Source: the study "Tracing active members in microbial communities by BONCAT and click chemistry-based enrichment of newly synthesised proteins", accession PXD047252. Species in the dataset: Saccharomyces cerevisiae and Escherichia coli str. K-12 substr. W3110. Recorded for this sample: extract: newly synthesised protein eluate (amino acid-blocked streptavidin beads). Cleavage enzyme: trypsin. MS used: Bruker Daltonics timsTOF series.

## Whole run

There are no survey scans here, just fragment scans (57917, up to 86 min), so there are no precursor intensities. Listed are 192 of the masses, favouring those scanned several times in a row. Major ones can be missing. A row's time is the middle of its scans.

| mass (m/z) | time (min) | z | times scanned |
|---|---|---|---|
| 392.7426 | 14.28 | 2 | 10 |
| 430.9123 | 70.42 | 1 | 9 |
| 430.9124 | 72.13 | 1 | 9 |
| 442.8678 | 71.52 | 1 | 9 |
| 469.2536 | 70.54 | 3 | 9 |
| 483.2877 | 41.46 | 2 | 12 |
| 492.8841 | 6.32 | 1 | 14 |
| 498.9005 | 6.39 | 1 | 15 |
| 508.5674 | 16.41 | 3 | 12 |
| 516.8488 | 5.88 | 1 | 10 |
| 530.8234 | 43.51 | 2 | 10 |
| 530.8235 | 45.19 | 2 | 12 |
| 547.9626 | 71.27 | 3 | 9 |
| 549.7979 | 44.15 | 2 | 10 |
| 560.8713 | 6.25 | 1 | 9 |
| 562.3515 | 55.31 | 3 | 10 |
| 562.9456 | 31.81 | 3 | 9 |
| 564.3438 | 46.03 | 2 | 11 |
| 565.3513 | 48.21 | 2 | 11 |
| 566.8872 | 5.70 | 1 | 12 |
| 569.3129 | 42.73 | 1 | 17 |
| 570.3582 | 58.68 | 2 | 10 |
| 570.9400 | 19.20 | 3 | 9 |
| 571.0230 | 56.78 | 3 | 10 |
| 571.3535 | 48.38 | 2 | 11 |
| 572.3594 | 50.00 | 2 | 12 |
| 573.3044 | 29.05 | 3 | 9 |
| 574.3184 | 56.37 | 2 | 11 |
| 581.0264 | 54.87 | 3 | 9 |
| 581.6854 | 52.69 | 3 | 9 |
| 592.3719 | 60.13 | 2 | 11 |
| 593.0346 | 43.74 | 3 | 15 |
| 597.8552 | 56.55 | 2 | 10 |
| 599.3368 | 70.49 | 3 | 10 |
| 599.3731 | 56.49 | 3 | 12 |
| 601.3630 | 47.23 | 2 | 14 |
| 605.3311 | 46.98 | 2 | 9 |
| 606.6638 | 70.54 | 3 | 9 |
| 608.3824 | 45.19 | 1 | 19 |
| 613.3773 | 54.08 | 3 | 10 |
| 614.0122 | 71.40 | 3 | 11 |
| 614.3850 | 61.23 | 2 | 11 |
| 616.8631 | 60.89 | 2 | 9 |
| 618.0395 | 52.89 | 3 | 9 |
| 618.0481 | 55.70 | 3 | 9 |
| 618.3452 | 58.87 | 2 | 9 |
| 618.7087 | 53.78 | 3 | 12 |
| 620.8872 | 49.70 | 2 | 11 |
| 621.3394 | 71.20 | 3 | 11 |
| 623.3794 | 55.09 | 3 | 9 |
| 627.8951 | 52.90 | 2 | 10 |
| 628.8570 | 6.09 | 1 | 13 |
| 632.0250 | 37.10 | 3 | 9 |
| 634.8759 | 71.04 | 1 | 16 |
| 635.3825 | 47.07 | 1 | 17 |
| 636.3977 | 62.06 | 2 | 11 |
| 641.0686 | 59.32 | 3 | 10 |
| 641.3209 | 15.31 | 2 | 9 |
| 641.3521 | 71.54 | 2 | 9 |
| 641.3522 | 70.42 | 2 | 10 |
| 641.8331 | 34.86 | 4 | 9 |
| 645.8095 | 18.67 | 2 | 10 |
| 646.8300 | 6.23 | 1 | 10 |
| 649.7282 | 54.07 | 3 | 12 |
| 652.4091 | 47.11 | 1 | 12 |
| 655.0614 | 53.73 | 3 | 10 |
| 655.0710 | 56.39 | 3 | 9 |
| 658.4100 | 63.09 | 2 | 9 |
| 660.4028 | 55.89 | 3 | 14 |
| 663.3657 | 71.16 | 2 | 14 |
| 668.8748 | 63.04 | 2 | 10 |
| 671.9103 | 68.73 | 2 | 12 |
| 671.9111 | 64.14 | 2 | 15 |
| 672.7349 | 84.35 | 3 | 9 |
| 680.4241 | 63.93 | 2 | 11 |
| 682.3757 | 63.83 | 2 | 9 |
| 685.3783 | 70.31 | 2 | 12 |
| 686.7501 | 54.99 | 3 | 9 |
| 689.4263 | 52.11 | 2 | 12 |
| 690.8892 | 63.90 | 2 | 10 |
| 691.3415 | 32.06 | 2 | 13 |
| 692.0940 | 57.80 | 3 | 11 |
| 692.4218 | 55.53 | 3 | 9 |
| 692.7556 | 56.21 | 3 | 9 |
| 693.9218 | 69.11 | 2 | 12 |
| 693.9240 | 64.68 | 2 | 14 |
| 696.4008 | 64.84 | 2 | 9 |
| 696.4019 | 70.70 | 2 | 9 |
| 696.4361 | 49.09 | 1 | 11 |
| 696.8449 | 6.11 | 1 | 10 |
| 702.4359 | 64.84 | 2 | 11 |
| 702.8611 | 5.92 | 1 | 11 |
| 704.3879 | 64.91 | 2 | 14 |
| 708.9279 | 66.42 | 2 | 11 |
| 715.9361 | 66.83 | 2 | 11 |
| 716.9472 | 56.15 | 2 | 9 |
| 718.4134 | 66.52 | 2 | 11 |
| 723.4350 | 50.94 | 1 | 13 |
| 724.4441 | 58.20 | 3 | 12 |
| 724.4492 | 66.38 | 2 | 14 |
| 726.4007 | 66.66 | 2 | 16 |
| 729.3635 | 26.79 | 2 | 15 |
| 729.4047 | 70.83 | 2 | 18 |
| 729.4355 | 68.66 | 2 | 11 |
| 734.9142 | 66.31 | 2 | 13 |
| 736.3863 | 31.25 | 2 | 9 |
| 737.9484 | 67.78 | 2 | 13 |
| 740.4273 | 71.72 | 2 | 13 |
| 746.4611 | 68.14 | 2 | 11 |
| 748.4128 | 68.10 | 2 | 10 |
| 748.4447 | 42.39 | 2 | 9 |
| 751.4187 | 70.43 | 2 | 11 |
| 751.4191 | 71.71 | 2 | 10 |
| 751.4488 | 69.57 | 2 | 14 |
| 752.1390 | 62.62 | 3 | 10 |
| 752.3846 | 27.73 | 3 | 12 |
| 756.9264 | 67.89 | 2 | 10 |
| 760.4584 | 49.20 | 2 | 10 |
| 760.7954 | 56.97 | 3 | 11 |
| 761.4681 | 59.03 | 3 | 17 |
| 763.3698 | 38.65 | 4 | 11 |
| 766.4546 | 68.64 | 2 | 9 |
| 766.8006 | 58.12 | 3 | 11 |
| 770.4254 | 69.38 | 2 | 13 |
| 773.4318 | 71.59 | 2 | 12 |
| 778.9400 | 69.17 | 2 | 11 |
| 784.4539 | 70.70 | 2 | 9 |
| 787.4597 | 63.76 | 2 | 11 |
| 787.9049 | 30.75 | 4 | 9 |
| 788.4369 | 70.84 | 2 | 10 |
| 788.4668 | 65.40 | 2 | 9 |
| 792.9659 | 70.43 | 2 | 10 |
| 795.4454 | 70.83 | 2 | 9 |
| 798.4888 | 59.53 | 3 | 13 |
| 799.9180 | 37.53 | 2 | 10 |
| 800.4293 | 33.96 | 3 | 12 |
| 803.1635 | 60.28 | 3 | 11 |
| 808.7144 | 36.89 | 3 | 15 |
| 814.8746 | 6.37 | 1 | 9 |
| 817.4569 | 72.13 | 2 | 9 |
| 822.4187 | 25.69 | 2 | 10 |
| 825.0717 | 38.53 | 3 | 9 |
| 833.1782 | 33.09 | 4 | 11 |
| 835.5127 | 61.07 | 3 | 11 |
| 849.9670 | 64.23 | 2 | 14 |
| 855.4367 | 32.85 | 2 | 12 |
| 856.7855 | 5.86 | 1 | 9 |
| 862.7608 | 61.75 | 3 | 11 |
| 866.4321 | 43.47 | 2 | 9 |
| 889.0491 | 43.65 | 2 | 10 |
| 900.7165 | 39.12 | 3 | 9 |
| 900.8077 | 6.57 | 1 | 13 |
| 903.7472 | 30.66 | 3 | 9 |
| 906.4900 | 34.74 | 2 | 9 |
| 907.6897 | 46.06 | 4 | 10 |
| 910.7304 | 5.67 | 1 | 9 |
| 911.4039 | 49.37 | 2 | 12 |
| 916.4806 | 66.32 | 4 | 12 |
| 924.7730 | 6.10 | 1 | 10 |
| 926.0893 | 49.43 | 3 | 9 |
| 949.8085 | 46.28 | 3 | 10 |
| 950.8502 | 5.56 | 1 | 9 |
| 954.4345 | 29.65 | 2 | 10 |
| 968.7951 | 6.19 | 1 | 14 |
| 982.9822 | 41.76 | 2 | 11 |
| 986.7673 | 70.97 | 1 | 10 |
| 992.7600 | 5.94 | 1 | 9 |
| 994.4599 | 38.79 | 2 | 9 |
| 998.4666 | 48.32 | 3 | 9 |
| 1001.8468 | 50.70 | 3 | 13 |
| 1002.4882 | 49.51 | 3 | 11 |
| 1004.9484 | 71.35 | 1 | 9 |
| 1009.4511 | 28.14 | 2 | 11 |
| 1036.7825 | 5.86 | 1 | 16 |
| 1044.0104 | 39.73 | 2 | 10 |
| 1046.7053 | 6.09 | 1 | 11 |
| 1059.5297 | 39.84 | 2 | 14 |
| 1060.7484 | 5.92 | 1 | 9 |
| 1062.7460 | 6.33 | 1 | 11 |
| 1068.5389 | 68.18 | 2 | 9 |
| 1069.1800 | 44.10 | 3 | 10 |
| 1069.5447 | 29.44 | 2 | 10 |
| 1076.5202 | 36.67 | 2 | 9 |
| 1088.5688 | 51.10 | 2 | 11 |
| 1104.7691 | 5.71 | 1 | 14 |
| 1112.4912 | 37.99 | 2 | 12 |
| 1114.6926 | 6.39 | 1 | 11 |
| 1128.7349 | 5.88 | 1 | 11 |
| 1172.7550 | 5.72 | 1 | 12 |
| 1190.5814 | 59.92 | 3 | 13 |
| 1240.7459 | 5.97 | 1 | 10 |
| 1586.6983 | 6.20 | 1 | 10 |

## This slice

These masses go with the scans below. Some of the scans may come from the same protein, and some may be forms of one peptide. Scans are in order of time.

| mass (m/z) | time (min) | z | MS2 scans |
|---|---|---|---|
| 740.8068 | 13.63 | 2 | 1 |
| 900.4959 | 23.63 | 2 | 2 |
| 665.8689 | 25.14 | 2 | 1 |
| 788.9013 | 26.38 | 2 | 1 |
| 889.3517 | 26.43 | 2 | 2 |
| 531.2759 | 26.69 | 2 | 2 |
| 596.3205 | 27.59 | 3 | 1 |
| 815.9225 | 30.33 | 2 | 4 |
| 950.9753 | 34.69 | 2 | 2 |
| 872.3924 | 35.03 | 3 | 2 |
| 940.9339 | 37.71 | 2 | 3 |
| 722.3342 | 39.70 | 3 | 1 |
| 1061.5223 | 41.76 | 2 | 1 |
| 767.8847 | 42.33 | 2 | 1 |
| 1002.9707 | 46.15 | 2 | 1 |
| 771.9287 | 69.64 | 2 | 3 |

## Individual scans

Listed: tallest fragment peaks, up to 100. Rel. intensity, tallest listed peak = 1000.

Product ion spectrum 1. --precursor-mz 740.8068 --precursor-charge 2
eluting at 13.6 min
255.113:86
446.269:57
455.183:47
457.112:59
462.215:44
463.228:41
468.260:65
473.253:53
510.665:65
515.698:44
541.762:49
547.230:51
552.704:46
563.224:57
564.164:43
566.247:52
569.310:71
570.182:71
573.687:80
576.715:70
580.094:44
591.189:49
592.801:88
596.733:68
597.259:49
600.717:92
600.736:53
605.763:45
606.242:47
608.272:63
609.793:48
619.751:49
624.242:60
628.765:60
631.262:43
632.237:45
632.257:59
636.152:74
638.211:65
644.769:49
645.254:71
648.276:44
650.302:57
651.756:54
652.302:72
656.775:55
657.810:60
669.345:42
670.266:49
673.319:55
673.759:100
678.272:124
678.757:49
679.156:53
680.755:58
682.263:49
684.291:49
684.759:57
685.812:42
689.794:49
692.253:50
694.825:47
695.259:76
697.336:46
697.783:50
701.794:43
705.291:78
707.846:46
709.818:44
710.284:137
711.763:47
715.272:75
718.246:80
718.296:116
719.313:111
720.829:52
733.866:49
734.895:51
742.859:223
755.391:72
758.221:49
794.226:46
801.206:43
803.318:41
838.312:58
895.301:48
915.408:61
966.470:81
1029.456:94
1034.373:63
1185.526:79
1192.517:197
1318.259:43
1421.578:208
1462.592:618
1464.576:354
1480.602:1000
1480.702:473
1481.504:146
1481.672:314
Peptide call: QC(+57.02)YNC(+57.02)GETGHVR 0.90
From: Zinc finger protein GIS2 (GIS2, P53849, Saccharomyces cerevisiae)
Annotated peaks: [(468.260, "y4+"), (569.310, "y5+"), (755.391, "y7+"), (915.408, "y8+"), (1029.456, "y9+"), (1192.517, "y10+"), (1480.602, "precursor+")]

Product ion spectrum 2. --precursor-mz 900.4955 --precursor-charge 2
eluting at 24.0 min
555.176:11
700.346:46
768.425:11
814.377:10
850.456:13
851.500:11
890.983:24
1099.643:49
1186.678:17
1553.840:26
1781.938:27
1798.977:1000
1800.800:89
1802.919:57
Peptide call: ASKVLEQLSGQTPVQSK 0.60 / something else 0.40
From: Large ribosomal subunit protein uL5A (RPL11A, P0C0W9, Saccharomyces cerevisiae) (or a close relative), if the peptide is right
Annotated peaks: [(851.500, "b8-H2O+")]

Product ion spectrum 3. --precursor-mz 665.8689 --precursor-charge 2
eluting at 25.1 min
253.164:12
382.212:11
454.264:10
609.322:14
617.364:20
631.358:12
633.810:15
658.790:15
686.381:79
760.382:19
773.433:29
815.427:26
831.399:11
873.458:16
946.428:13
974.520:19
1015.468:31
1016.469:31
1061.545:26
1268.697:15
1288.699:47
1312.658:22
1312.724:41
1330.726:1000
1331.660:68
Peptide call: LRSTLDEVIER 0.90
From: 2-isopropylmalate synthase (leuA, P09151)
Annotated peaks: [(760.382, "y6+"), (873.458, "y7+"), (974.520, "y8+"), (1061.545, "y9+"), (609.322, "y10++"), (686.381, "b6+"), (815.427, "b7+"), (253.164, "b2-NH3+"), (1330.726, "precursor+")]

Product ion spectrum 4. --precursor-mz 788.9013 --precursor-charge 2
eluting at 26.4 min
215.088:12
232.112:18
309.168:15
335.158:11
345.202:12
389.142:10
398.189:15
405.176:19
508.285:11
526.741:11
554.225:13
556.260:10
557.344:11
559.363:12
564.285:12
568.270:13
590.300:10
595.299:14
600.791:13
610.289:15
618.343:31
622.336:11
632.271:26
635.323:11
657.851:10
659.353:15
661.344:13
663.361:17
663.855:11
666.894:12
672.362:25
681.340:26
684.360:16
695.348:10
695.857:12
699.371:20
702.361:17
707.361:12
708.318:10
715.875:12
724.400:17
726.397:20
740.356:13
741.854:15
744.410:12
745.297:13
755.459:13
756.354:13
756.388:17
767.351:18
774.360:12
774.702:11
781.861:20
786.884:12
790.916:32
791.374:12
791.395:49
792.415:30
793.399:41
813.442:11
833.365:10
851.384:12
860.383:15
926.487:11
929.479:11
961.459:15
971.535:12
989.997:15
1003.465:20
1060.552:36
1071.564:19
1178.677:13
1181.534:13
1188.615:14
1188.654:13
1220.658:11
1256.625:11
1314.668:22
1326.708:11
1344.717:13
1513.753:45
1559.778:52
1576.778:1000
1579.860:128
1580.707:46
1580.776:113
Peptide call: C(+57.02)VEKDIDVAAESLK 0.90
From: 2-isopropylmalate synthase (leuA, P09151)
Annotated peaks: [(618.343, "y6+"), (1060.552, "y10+"), (1188.654, "y11+"), (659.353, "y12++"), (389.142, "b3+"), (632.271, "b5+"), (860.383, "b7+"), (232.112, "a2+")]

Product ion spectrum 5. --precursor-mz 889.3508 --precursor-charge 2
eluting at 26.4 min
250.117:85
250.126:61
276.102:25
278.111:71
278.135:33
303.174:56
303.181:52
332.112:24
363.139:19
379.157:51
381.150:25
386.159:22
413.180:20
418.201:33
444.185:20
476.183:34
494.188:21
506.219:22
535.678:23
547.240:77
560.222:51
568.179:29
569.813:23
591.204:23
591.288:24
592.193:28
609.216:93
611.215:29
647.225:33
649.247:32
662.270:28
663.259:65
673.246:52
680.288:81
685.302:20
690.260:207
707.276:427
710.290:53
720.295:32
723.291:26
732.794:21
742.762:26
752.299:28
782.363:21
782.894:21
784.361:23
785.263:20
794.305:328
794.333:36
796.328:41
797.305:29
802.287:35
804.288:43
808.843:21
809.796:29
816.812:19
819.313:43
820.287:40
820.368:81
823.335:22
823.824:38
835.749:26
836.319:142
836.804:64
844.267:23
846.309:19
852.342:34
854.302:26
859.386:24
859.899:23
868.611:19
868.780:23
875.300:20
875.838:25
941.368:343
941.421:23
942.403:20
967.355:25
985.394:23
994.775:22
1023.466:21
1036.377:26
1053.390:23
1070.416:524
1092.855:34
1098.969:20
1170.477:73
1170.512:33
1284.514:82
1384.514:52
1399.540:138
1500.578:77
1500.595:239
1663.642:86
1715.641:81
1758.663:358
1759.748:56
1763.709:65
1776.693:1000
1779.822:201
Peptide call: NYTDDVEFSC(+57.02)EDAGR 0.99
From: 2-isopropylmalate synthase (leuA, P09151)
Annotated peaks: [(303.181, "y3+"), (418.201, "y4+"), (547.240, "y5+"), (707.276, "y6+"), (794.305, "y7+"), (941.368, "y8+"), (1070.416, "y9+"), (1284.514, "y11+"), (1399.540, "y12+"), (1500.595, "y13+"), (1663.642, "y14+"), (278.111, "b2+"), (379.157, "b3+"), (494.188, "b4+"), (609.216, "b5+"), (1053.390, "y9-NH3+"), (823.335, "y14-H2O++"), (823.824, "y14-NH3++"), (476.183, "b4-H2O+"), (591.204, "b5-H2O+"), (592.193, "b5-NH3+"), (690.260, "b6-H2O+"), (819.313, "b7-H2O+"), (820.287, "b7-NH3+"), (967.355, "b8-NH3+"), (250.117, "a2+")]

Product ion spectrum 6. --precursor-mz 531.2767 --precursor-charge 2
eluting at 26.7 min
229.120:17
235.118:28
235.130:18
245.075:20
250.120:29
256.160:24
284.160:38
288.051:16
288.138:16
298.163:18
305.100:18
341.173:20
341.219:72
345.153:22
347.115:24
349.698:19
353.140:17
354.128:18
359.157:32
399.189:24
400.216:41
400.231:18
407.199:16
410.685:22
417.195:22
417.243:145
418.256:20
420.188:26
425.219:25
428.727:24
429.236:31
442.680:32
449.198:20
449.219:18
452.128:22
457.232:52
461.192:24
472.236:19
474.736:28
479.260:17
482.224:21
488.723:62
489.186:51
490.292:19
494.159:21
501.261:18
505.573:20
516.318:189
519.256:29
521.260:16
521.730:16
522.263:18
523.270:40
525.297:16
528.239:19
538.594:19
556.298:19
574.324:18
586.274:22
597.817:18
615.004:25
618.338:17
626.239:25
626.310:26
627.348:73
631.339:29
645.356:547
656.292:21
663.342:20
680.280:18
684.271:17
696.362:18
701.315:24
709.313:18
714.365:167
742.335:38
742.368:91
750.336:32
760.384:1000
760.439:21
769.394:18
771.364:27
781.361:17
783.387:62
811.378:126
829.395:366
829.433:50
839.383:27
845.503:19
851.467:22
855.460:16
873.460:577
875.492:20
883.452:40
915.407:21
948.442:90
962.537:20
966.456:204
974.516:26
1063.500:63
Against scan 3, the neutral mass is about 269.18 Da lighter. Recurring here: that scan's y6+, y7+ and y8+. Moved by the same mass: that scan's b6+ to 417.195 (b4+ here).
Peptide call: STLDEVIER 0.99
From: 2-isopropylmalate synthase (leuA, P09151)
Annotated peaks: [(417.243, "y3+"), (516.318, "y4+"), (645.356, "y5+"), (760.384, "y6+"), (873.460, "y7+"), (974.516, "y8+"), (417.195, "b4+"), (400.216, "y3-NH3+"), (627.348, "y5-H2O+"), (742.368, "y6-H2O+"), (855.460, "y7-H2O+"), (428.727, "y7-NH3++"), (284.160, "b3-H2O+"), (399.189, "b4-H2O+"), (528.239, "b5-H2O+"), (522.263, "precursor-H2O++"), (245.075, "int DE"), (457.232, "int LDEV")]

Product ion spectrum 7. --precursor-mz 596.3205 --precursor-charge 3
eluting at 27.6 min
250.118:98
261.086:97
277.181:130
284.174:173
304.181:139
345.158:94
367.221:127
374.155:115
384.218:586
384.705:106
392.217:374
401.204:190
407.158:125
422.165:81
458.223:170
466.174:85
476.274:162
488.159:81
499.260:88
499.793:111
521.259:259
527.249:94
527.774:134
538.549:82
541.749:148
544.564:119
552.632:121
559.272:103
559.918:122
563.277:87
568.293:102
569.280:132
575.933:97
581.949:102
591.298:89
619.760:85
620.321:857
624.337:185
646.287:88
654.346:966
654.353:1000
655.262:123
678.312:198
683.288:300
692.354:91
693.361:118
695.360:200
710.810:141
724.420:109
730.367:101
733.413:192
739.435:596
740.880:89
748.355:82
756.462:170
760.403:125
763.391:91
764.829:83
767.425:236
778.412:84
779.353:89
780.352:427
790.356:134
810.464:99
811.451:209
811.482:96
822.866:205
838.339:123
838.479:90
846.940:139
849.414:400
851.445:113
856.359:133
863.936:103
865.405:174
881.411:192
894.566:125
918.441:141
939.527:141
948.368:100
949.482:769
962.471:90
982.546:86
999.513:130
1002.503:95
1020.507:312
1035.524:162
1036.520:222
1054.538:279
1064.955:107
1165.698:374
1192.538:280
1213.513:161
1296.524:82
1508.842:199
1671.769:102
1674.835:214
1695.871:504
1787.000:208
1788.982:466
Peptide call: RFHGVGLATDIVESSAK 0.99
From: 2-isopropylmalate synthase (leuA, P09151)
Annotated peaks: [(392.217, "y4+"), (521.259, "y5+"), (620.321, "y6+"), (733.413, "y7+"), (949.482, "y9+"), (1020.507, "y10+"), (304.181, "b2+"), (654.346, "b6+"), (767.425, "b7+"), (384.218, "b7++"), (838.479, "b8+"), (939.527, "b9+"), (1054.538, "b10+"), (527.774, "b10++"), (1002.503, "y10-H2O+"), (1036.520, "b10-H2O+"), (739.435, "a7+"), (401.204, "int LATD")]

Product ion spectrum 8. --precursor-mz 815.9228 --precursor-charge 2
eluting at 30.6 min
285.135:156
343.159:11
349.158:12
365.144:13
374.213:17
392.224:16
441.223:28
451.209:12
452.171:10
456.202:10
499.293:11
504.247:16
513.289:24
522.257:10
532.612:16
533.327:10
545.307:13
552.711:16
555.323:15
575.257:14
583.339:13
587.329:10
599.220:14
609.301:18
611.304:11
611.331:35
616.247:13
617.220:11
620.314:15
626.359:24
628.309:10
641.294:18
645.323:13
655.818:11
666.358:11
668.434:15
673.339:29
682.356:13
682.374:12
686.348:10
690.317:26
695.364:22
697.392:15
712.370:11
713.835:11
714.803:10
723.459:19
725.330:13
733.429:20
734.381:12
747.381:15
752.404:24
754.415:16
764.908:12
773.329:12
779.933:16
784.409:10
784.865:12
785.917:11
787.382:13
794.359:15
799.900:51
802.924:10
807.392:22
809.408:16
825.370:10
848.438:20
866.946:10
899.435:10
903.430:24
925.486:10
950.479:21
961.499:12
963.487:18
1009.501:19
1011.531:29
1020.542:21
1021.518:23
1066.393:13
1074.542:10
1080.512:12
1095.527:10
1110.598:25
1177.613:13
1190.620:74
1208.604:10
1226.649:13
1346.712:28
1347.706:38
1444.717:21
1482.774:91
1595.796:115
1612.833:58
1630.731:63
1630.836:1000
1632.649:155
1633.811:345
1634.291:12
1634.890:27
Against scan 7, this peptide measures about 156.11 Da lighter. Recurring here: scan 7's y6+. Shifted by that mass: scan 7's b7+ to 611.331 (b6+ here), b8+ to 682.374 (b7+ here).
Peptide call: FHGVGLATDIVESSAK 0.90
From: 2-isopropylmalate synthase (leuA, P09151)
Annotated peaks: [(620.314, "y6+"), (848.438, "y8+"), (1190.620, "y12+"), (1346.712, "y14+"), (285.135, "b2+"), (441.223, "b4+"), (611.331, "b6+"), (682.374, "b7+"), (1011.531, "b10+"), (1110.598, "b11+"), (583.339, "a6+"), (1630.836, "precursor+"), (1347.706, "y14+ M+1")]

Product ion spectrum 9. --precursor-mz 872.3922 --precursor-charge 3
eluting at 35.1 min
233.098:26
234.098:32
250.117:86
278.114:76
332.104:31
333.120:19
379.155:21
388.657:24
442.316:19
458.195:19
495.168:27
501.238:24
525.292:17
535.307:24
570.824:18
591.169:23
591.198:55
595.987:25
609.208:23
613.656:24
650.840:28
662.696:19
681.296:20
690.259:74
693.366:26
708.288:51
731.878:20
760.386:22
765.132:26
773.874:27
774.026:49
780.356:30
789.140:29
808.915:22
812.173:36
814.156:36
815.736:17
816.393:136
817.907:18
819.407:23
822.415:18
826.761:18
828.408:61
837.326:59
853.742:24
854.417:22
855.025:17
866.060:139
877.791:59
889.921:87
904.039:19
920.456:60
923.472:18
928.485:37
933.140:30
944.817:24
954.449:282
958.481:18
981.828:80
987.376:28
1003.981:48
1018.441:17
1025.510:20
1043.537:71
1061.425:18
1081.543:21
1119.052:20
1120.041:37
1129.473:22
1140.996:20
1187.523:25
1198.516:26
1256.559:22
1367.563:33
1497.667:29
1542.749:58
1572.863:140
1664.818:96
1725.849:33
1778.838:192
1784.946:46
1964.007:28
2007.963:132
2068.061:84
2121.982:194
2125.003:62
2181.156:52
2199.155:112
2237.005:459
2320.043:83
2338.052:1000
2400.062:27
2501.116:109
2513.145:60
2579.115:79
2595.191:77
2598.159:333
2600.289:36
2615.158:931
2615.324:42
Against scan 5, this peptide measures about 837.47 Da heavier. Shared peaks include that scan's b2+, b3+ and b5+. Moved by the same mass: that scan's y8+ to 1778.838 (y16+ here), y11+ to 2121.982 (y19+ here), y12+ to 2237.005 (y20+ here), y13+ to 2338.052 (y21+ here), y14+ to 2501.116 (y22+ here).
Peptide call: NYTDDVEFSC(+57.02)EDAGRTPIADLAR 0.90
From: 2-isopropylmalate synthase (leuA, P09151)
Annotated peaks: [(535.307, "y10++"), (570.824, "y11++"), (816.393, "y15++"), (1778.838, "y16+"), (889.921, "y16++"), (954.449, "y17++"), (1003.981, "y18++"), (2121.982, "y19+"), (2237.005, "y20+"), (2338.052, "y21+"), (2501.116, "y22+"), (278.114, "b2+"), (379.155, "b3+"), (609.208, "b5+"), (708.288, "b6+"), (837.326, "b7+"), (2320.043, "y21-H2O+"), (591.198, "b5-H2O+"), (690.259, "b6-H2O+"), (250.117, "a2+"), (2615.158, "precursor+"), (495.168, "int YTDD")]

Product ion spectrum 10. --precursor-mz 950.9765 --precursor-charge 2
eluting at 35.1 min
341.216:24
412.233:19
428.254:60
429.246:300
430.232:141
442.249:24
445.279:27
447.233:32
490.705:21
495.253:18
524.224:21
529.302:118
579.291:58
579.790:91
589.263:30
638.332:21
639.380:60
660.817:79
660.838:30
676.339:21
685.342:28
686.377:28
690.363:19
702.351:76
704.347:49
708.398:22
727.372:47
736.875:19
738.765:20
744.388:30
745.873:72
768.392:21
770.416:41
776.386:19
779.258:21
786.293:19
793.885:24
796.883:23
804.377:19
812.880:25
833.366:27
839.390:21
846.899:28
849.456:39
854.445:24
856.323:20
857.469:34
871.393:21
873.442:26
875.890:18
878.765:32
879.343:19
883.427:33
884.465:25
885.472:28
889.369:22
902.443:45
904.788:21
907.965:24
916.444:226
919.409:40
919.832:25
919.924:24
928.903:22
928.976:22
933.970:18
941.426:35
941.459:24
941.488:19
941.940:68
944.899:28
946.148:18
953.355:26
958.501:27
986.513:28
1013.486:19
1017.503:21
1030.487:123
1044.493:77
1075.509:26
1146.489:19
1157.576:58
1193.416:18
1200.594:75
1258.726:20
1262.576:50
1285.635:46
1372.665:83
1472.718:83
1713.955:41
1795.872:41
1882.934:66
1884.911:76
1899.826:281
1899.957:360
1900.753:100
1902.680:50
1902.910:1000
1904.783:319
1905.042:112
Peptide call: TSQLVSQIC(+57.02)NMPIPANK 0.99
From: 2-isopropylmalate synthase (leuA, P09151)
Annotated peaks: [(429.246, "y4+"), (639.380, "y6+"), (770.416, "y7+"), (884.465, "y8+"), (1044.493, "y9+"), (1157.576, "y10+"), (579.291, "y10++"), (1285.635, "y11+"), (1372.665, "y12+"), (430.232, "b4+"), (529.302, "b5+"), (744.388, "b7+"), (857.469, "b8+"), (1017.503, "b9+"), (1262.576, "b11+"), (1472.718, "b13+"), (341.216, "int QLV"), (885.472, "y8+ M+1")]
Further peaks fit a co-eluting peptide: AIMASDLGLNPNSAGSDIR, charge 2, m/z 951.47; its peaks: b6+ 589.263, b7+ 702.351, y9+ 916.444, y10+ 1030.487, y12+ 1200.594

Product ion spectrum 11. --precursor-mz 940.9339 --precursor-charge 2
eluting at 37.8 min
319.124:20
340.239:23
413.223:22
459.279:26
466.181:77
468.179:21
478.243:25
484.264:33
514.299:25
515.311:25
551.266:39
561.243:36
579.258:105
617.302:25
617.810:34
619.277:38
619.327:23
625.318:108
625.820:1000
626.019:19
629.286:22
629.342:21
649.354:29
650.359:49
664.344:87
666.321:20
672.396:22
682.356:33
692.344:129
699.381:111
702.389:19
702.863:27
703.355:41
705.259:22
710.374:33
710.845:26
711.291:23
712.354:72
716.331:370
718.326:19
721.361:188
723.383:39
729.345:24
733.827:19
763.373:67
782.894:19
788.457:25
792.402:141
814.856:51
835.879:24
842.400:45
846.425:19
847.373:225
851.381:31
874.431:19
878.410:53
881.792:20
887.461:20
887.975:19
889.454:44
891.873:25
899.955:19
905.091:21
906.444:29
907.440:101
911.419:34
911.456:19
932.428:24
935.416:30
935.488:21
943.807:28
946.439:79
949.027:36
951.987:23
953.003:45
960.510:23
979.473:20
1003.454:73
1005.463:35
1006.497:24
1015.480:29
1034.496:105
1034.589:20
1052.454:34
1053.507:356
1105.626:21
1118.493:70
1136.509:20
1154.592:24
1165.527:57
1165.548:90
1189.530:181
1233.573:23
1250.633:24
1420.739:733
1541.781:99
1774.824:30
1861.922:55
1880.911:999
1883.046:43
Peptide call: SC(+57.02)AFLIADGVMPSNENR 0.99
From: Alanine--tRNA ligase (alaS, Q8X3W8)
Annotated peaks: [(619.277, "y5+"), (716.331, "y6+"), (847.373, "y7+"), (946.439, "y8+"), (1003.454, "y9+"), (1118.493, "y10+"), (1189.530, "y11+"), (466.181, "b4+"), (579.258, "b5+"), (692.344, "b6+"), (763.373, "b7+"), (878.410, "b8+"), (935.416, "b9+"), (1034.496, "b10+"), (1165.548, "b11+"), (561.243, "b5-H2O+"), (551.266, "a5+"), (664.344, "a6+"), (907.440, "a9+"), (1006.497, "a10+"), (932.428, "precursor-NH3++")]

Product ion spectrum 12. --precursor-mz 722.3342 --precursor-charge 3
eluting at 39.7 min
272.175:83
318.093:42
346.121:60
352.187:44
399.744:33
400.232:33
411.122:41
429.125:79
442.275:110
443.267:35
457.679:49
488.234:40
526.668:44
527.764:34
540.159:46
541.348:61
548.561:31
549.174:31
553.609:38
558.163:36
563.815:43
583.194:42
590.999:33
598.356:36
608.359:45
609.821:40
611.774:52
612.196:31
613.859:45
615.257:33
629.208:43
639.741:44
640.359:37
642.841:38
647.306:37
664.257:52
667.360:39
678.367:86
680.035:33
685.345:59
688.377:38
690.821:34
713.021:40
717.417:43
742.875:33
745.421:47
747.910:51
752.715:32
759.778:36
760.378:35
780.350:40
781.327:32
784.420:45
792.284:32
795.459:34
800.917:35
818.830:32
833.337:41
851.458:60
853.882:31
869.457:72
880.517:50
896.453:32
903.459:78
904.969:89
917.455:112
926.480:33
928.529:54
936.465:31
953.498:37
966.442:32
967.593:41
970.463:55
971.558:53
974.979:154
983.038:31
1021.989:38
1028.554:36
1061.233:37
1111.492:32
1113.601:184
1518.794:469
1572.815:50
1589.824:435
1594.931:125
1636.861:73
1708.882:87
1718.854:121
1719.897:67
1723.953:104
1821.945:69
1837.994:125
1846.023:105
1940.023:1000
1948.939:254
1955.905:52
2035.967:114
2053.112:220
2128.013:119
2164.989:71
Peptide call: ESDDEAYEIWEKEVGIPR 0.99
From: Alanine--tRNA ligase (alaS, Q8X3W8)
Annotated peaks: [(272.175, "y2+"), (442.275, "y4+"), (541.348, "y5+"), (399.744, "y7++"), (1113.601, "y9+"), (613.859, "y10++"), (678.367, "y11++"), (1518.794, "y12+"), (1589.824, "y13+"), (1718.854, "y14+"), (917.455, "y15++"), (1948.939, "y16+"), (974.979, "y16++"), (2035.967, "y17+"), (1572.815, "y13-NH3+"), (966.442, "y16-NH3++"), (429.125, "b4-H2O+"), (558.163, "b5-H2O+"), (629.208, "b6-H2O+"), (2164.989, "precursor+"), (318.093, "int SDD")]

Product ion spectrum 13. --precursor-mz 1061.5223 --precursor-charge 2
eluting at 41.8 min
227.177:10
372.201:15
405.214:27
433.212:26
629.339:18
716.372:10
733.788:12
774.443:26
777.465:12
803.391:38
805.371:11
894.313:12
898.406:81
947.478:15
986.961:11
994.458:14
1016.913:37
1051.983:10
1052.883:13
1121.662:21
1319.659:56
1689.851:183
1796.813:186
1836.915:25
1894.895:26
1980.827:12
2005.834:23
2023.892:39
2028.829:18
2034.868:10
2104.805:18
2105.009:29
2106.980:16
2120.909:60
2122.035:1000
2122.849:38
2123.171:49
Peptide call: EVGFPVSSPGDFESVQTIAR 0.90
From: 2-isopropylmalate synthase (leuA, P09151)
Annotated peaks: [(774.443, "y7+"), (1319.659, "y12+"), (1689.851, "y16+"), (1836.915, "y17+"), (947.478, "y18++"), (433.212, "b4+"), (629.339, "b6+"), (716.372, "b7+"), (803.391, "b8+"), (405.214, "a4+")]

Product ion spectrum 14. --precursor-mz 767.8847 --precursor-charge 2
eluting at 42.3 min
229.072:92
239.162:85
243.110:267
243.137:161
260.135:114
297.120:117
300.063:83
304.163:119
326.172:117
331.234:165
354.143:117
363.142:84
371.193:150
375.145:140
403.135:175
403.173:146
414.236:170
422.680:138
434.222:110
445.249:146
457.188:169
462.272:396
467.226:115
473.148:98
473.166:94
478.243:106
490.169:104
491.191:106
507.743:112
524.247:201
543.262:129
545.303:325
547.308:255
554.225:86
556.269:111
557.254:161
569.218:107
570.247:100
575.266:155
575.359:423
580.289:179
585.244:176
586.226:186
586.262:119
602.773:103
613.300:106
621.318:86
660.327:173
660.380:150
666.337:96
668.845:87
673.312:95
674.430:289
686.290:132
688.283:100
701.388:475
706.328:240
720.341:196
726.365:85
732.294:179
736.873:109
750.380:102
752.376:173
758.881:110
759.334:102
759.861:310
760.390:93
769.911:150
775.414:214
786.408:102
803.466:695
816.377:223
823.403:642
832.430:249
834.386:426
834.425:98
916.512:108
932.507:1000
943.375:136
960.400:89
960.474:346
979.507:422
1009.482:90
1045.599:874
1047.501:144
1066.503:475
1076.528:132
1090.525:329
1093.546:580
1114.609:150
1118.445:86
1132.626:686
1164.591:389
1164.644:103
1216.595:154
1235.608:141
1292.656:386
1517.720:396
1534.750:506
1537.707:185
Peptide call: AGNC(+57.02)SLEEVIMAIK 0.99
From: 2-isopropylmalate synthase (leuA, P09151)
Annotated peaks: [(331.234, "y3+"), (462.272, "y4+"), (575.359, "y5+"), (674.430, "y6+"), (803.466, "y7+"), (932.507, "y8+"), (1045.599, "y9+"), (1132.626, "y10+"), (1292.656, "y11+"), (243.110, "b3+"), (403.135, "b4+"), (490.169, "b5+"), (732.294, "b7+"), (960.400, "b9+"), (445.249, "y4-NH3+"), (1114.609, "y10-H2O+"), (473.148, "b5-NH3+"), (585.244, "b6-H2O+"), (586.226, "b6-NH3+"), (943.375, "b9-NH3+"), (375.145, "a4+"), (758.881, "precursor-H2O++"), (1534.750, "precursor+")]

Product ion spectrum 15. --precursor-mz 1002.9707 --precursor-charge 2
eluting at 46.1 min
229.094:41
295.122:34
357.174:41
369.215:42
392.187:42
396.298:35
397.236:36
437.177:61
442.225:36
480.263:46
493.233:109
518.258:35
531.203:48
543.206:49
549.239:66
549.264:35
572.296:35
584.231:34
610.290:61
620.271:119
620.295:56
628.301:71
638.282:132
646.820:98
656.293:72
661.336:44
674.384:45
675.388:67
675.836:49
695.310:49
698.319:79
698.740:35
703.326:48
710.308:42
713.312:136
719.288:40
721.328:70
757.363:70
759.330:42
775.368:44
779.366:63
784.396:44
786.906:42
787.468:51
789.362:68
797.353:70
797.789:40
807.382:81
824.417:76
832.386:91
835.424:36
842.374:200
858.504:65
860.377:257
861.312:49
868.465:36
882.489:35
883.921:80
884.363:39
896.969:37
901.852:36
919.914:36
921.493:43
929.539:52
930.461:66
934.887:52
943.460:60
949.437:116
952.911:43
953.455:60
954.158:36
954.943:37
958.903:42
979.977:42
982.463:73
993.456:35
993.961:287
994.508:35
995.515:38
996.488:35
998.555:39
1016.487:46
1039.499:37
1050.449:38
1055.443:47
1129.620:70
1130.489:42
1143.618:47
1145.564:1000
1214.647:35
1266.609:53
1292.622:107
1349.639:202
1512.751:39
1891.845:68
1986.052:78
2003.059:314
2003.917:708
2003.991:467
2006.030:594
Peptide call: LYDTYGFPVDLTADVC(+57.02)R 0.99
From: Alanine--tRNA ligase (alaS, Q8X3W8)
Annotated peaks: [(549.239, "y4+"), (620.271, "y5+"), (721.328, "y6+"), (949.437, "y8+"), (1145.564, "y10+"), (1292.622, "y11+"), (646.820, "y11++"), (1349.639, "y12+"), (807.382, "y14++"), (1891.845, "y16+"), (392.187, "b3+"), (493.233, "b4+"), (656.293, "b5+"), (713.312, "b6+"), (860.377, "b7+"), (703.326, "y6-H2O+"), (638.282, "b5-H2O+"), (695.310, "b6-H2O+"), (842.374, "b7-H2O+"), (1266.609, "b11-H2O+"), (832.386, "a7+"), (993.961, "precursor-H2O++"), (543.206, "int YDTY")]

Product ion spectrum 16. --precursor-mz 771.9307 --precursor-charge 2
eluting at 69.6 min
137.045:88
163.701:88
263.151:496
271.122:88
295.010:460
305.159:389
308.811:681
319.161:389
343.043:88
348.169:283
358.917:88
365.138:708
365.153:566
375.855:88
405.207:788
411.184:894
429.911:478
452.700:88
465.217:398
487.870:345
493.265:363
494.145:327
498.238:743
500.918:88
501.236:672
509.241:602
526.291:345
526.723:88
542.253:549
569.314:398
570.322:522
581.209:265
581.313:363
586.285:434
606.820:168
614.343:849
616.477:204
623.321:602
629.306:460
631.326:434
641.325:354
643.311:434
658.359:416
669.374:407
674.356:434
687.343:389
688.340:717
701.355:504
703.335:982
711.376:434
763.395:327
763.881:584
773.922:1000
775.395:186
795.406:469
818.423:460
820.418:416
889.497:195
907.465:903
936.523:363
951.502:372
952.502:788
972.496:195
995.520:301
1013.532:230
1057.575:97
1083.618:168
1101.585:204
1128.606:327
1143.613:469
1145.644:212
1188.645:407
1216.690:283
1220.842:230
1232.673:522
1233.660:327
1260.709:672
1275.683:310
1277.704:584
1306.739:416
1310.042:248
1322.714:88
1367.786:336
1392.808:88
Peptide call: no reliable match

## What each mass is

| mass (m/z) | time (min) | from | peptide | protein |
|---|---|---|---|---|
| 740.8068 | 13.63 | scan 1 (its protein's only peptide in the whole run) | QC(+57.02)YNC(+57.02)GETGHVR | GIS2 (rests on one peptide) |
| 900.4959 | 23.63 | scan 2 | ASKVLEQLSGQTPVQSK (uncertain) | RPL11A (or a close relative), if the peptide is right |
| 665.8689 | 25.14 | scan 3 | LRSTLDEVIER | leuA |
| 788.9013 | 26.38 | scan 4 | C(+57.02)VEKDIDVAAESLK | leuA |
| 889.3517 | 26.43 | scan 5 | NYTDDVEFSC(+57.02)EDAGR | leuA |
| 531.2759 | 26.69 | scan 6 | STLDEVIER | leuA |
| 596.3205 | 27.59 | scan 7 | RFHGVGLATDIVESSAK | leuA |
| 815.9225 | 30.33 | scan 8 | FHGVGLATDIVESSAK | leuA |
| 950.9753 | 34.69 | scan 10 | TSQLVSQIC(+57.02)NMPIPANK | leuA |
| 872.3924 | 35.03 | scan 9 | NYTDDVEFSC(+57.02)EDAGRTPIADLAR | leuA |
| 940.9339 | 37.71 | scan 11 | SC(+57.02)AFLIADGVMPSNENR | alaS |
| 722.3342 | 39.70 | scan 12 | ESDDEAYEIWEKEVGIPR | alaS |
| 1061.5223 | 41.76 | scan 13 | EVGFPVSSPGDFESVQTIAR | leuA |
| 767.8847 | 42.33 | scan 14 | AGNC(+57.02)SLEEVIMAIK | leuA |
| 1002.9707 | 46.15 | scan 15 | LYDTYGFPVDLTADVC(+57.02)R | alaS |
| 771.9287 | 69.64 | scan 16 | unassigned | - |

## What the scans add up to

- Scans 3, 4, 5, 6, 7, 8, 9, 10, 13 and 14: 10 peptides of 2-isopropylmalate synthase (leuA, P09151). These scans cover residues 44-63, 76-89, 111-121, 131-153, 236-249, 269-285 and 474-490 of its 523 residues.
- Scans 11, 12 and 15: 3 peptides of Alanine--tRNA ligase (alaS, Q8X3W8). These scans cover residues 134-151, 290-306 and 398-414 of its 876 residues.